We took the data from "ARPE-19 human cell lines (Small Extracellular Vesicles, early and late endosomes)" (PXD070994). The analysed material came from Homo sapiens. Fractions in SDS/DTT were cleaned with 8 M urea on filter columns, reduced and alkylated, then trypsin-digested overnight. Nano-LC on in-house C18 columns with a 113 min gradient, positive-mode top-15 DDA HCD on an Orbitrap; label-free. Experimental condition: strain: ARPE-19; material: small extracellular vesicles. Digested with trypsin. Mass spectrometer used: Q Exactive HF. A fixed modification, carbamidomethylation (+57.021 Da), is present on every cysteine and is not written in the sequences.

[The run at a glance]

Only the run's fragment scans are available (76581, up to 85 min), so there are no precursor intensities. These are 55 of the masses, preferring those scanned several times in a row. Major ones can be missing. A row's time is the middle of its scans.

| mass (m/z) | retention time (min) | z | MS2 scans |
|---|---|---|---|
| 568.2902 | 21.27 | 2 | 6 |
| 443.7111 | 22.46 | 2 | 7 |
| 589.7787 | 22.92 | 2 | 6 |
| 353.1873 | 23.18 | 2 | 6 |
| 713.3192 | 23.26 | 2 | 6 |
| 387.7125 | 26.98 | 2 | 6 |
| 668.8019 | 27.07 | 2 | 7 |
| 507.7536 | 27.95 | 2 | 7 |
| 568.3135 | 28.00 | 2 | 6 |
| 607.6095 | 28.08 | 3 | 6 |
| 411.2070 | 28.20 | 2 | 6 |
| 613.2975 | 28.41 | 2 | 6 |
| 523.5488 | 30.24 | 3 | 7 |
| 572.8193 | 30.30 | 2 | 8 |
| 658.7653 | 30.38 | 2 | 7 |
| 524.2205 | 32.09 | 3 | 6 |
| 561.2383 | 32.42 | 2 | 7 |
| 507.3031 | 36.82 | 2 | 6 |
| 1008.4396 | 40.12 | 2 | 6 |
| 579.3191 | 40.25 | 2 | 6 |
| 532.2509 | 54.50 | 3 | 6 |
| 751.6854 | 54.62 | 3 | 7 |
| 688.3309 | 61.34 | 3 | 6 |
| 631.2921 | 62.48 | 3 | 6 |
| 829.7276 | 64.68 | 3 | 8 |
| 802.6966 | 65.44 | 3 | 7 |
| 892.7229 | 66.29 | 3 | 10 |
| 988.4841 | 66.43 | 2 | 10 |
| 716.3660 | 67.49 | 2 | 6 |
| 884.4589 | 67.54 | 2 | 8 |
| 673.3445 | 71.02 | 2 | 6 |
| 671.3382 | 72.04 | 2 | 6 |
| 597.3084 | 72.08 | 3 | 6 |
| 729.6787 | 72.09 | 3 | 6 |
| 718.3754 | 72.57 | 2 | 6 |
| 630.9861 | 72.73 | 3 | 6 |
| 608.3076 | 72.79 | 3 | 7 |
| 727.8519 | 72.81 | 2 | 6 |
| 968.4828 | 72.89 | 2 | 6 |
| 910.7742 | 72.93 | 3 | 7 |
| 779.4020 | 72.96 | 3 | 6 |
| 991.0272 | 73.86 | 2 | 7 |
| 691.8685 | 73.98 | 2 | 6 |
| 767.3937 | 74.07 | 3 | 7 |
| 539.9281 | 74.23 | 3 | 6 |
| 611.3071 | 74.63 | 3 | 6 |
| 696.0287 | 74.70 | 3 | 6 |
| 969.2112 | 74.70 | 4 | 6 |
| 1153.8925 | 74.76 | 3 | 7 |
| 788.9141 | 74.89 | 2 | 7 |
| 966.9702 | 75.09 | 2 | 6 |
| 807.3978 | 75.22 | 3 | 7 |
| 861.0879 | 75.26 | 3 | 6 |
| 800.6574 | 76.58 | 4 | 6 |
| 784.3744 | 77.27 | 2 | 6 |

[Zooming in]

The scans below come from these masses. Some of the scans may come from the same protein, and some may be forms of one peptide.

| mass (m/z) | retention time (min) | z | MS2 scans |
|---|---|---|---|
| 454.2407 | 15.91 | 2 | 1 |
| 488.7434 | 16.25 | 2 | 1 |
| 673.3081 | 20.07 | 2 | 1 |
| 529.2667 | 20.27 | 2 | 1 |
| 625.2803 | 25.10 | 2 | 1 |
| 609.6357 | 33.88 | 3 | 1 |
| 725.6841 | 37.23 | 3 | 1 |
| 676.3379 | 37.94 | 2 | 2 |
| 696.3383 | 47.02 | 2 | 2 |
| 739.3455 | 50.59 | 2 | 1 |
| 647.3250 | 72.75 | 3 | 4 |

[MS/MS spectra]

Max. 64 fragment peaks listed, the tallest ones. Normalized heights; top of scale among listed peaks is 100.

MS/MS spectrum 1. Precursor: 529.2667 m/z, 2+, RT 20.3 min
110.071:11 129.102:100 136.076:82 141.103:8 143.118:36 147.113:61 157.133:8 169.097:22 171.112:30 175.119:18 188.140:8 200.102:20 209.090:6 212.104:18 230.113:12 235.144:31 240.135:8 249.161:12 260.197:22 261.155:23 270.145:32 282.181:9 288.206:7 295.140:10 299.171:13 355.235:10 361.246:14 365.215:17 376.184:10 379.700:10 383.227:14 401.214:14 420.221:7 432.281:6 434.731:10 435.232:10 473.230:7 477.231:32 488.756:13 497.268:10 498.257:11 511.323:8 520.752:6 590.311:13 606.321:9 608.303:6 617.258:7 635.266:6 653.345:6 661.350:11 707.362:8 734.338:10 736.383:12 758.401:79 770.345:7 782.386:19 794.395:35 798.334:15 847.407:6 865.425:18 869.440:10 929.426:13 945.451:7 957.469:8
Putative peptide: KEM[Oxidation]ETYLK
Estimated confidence: near certain, 99%
Matched peaks:
  129.102 y1-H2O
  136.076 Imm-Y
  147.113 y1
  240.135 b2-H2O
  260.197 y2
  497.268 prec-CH4SO^2
  520.752 prec-NH3^2
  617.258 b5-H2O
  635.266 b5
  653.345 y5
  734.338 b6-CH4SO
  736.383 y6-CH4SO
  798.334 b6
  865.425 y7-CH4SO
  929.426 y7

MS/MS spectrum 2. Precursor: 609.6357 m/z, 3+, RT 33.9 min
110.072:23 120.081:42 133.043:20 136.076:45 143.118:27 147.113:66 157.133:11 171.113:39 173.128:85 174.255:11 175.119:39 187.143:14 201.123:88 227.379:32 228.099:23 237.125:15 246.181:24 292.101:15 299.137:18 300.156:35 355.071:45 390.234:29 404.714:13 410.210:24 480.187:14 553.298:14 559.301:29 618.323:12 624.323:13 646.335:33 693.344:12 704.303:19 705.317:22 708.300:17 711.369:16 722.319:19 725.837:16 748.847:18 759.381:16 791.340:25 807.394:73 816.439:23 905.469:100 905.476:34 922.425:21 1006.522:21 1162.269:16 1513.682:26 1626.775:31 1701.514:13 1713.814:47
Putative peptide: LSLEGD[Dehydrated]HSTPPSAYGSVK
Estimated confidence: toss-up, 45%
Runners-up: LSLE[Dehydrated]GDHSTPPSAYGSVK, long shot, 20%; LSLEGDHS[Dehydrated]TPPSAYGSVK, long shot, 15%
The site of the modification is ambiguous.
Matched peaks under the best match:
  110.072 Imm-H
  136.076 Imm-Y
  147.113 y1
  173.128 a2
  201.123 b2
  246.181 y2
  300.156 int. LEG
  390.234 y4
  404.714 y8^2
  553.298 y5
  711.369 y7
  748.847 y15-NH3^2
  905.476 y9
  922.425 b9
  1006.522 y10
  1513.682 y15
  1626.775 y16
  1713.814 y17

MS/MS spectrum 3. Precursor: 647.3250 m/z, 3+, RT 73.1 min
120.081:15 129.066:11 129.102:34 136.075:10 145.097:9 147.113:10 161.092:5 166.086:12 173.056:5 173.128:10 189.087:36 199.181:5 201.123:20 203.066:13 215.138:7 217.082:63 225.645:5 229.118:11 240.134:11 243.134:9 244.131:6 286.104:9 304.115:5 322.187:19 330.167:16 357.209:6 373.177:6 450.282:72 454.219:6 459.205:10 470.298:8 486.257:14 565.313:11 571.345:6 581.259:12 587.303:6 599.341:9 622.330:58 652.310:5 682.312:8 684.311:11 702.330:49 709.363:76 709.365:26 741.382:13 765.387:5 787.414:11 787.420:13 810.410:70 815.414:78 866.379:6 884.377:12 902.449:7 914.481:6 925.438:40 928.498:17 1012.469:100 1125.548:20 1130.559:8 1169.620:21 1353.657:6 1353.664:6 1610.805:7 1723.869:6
Putative peptide: TDLEKDIISDTSGDFRK
Estimated confidence: near certain, 99%
Matched peaks:
  120.081 Imm-F
  129.102 y1-H2O
  147.113 y1
  173.056 int. GD
  173.128 int. IS-CO
  189.087 a2
  201.123 int. IS
  203.066 int. SD
  215.138 int. LE-CO
  217.082 b2
  225.645 y3^2
  229.118 int. DL
  243.134 int. LE
  244.131 int. KD
  286.104 int. SDT-H2O
  304.115 int. SDT
  330.167 b3
  450.282 y3
  454.219 y8-H2O^2
  459.205 b4
  470.298 int. KDII
  486.257 int. DLEK
  565.313 y4
  587.303 b5
  622.330 y5
  702.330 b6
  709.363 y6
  741.382 y13^2
  787.420 a7
  810.410 y7
  815.414 b7
  925.438 y8
  928.498 b8
  1012.469 y9
  1125.548 y10
  1130.559 b10
  1353.664 y12
  1610.805 y14

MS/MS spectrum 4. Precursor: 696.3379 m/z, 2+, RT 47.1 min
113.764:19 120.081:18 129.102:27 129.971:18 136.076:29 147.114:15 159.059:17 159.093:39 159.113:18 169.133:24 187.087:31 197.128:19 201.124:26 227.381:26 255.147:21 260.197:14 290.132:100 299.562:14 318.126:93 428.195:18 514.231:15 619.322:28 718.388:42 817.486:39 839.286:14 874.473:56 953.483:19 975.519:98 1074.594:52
Putative peptide: unidentified

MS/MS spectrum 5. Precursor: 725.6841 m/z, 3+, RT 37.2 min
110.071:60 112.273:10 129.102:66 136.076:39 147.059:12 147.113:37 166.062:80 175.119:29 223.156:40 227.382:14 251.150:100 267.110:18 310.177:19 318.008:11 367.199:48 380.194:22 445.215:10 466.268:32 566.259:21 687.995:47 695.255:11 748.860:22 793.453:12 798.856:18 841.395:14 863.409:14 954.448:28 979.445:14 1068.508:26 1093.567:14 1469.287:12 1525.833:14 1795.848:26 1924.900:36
Putative peptide: IHEADINADKDCDVLVGYK
Estimated confidence: near certain, 99%
Matched peaks:
  110.071 Imm-H
  129.102 y1-H2O
  136.076 Imm-Y
  147.113 y1
  223.156 a2
  251.150 b2
  267.110 int. HE
  310.177 y2
  367.199 y3
  380.194 b3
  466.268 y4
  566.259 b5
  687.995 y18^3
  748.860 y13^2
  793.453 y7
  798.856 b14^2
  954.448 y17-NH3^2
  979.445 b9
  1068.508 y9
  1795.848 y16
  1924.900 y17

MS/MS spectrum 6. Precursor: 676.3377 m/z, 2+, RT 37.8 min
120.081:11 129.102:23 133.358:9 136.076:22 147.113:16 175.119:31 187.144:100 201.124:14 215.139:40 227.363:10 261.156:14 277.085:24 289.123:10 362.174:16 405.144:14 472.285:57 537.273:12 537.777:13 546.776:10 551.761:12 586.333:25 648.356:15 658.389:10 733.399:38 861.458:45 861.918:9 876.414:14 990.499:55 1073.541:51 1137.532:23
Putative peptide: TIM[Oxidation]EQFNPSLR
Estimated confidence: near certain, 99%
Matched peaks:
  120.081 Imm-F
  175.119 y1
  187.144 a2
  201.124 int. SL
  215.139 b2
  277.085 int. M[Oxidation]E
  362.174 b3
  405.144 int. M[Oxidation]EQ
  472.285 y4
  586.333 y5
  733.399 y6
  861.458 y7
  990.499 y8
  1073.541 y9-CH4SO
  1137.532 y9

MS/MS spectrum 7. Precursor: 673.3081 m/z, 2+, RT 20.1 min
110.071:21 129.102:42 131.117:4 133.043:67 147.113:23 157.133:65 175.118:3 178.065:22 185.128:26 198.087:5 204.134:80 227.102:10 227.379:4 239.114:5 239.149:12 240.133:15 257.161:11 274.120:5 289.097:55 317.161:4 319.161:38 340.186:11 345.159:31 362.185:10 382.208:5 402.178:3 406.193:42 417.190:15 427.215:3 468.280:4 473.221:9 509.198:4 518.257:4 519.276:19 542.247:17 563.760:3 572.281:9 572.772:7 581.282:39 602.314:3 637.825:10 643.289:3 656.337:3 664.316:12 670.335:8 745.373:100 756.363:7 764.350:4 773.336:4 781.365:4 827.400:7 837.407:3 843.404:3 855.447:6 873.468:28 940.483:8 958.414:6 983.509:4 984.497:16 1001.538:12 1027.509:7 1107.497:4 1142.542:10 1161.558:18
Putative peptide: HTEDVGVVCSDK
Estimated confidence: very likely, 90%
Matched peaks:
  110.071 Imm-H
  129.102 y1-H2O
  133.043 Imm-C(cam)
  147.113 y1
  239.114 b2
  509.198 y4
  764.350 y7
  837.407 b8
  1107.497 y10

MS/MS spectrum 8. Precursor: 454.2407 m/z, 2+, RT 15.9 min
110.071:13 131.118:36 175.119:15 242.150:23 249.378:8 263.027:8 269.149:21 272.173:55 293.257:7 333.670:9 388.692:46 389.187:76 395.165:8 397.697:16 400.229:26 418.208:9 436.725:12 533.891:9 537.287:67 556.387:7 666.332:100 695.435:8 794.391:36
Putative peptide: IQEHQPR
Estimated confidence: near certain, 99%
Matched peaks:
  110.071 Imm-H
  175.119 y1
  242.150 b2
  269.149 y4^2
  272.173 y2
  333.670 y5^2
  388.692 y6-H2O^2
  389.187 y6-NH3^2
  395.165 int. QEH
  397.697 y6^2
  400.229 y3
  537.287 y4
  666.332 y5
  794.391 y6

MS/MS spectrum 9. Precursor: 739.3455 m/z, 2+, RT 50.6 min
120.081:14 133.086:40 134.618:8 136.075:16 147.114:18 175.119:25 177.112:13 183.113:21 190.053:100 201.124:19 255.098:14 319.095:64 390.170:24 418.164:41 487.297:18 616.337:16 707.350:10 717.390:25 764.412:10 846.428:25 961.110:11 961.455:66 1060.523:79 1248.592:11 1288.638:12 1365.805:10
Putative peptide: [Acetyl]-M[Oxidation]EVVDETEALQR
Estimated confidence: near certain, 99%
Matched peaks:
  175.119 y1
  190.053 b1
  255.098 b2-CH4SO
  319.095 b2
  390.170 a3
  418.164 b3
  487.297 y4
  616.337 y5
  717.390 y6
  846.428 y7
  961.455 y8
  1060.523 y9
  1288.638 y11

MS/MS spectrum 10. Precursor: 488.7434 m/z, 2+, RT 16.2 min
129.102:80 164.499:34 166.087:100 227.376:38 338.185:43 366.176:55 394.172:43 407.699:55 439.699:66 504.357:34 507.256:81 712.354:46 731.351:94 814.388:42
Putative peptide: KHQNMYR
Estimated confidence: toss-up, 60%
Matched peaks:
  338.185 y2

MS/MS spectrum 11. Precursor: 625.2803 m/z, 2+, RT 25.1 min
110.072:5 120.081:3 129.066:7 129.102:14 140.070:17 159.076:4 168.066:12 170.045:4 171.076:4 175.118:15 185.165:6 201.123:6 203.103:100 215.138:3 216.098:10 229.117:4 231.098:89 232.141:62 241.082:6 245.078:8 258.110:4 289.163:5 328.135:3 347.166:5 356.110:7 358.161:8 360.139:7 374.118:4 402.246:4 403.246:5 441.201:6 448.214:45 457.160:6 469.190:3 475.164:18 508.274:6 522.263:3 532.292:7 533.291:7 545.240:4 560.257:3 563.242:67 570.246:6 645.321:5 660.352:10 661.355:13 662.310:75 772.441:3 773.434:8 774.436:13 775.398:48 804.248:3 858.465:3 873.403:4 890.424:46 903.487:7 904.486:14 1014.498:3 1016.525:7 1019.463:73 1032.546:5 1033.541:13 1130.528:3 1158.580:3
Putative peptide: TEEDLVDTDGR
Estimated confidence: near certain, 99%
Matched peaks:
  175.118 y1
  201.123 int. DL-CO
  203.103 a2
  229.117 int. DL
  231.098 b2
  232.141 y2
  245.078 int. ED
  347.166 y3
  356.110 int. EED-H2O
  358.161 int. EDL
  360.139 b3
  374.118 int. EED
  448.214 y4
  457.160 b4-H2O
  475.164 b4
  563.242 y5
  570.246 b5-H2O
  662.310 y6
  775.398 y7
  873.403 y8-NH3
  890.424 y8
  1019.463 y9

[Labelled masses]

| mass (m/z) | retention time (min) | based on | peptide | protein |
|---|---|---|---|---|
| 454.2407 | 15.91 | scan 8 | IQEHQPR | SERINC3 |
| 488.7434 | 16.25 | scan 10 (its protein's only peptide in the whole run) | KHQNMYR (uncertain) | CPT1B, if the peptide is right (rests on one peptide) |
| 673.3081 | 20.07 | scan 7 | HTEDVGVVCSDK | LOXL2 |
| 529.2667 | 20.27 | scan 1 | KEM[Oxidation]ETYLK | SERINC3 |
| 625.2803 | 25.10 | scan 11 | TEEDLVDTDGR | a variant or close relative of MYRF |
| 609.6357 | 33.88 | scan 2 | LSLEGD[Dehydrated]HSTPPSAYGSVK (site uncertain) | ANXA2 (or a close relative) |
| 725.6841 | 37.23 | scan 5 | IHEADINADKDCDVLVGYK | SERINC3 |
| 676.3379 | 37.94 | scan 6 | TIM[Oxidation]EQFNPSLR | BAIAP2 |
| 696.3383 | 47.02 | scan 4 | unlabelled | - |
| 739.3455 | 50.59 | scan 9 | [Acetyl]-M[Oxidation]EVVDETEALQR | MYRF |
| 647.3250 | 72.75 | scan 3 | TDLEKDIISDTSGDFRK | ANXA2 (or a close relative) |

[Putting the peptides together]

- Scans 1, 5 and 8: 3 peptides of Serine incorporator 3 (SERINC3, Q13530). These scans cover residues 59-66, 78-96 and 260-266 of its 473 residues.
- Scans 2 and 3: 2 peptides of Annexin A2 (ANXA2, P07355). These scans cover residues 11-28 and 153-169 of its 339 residues. Each could also come from a close relative.
- Scans 9 and 11: 2 peptides of Myelin regulatory factor (MYRF, Q9Y2G1) or of its close relatives.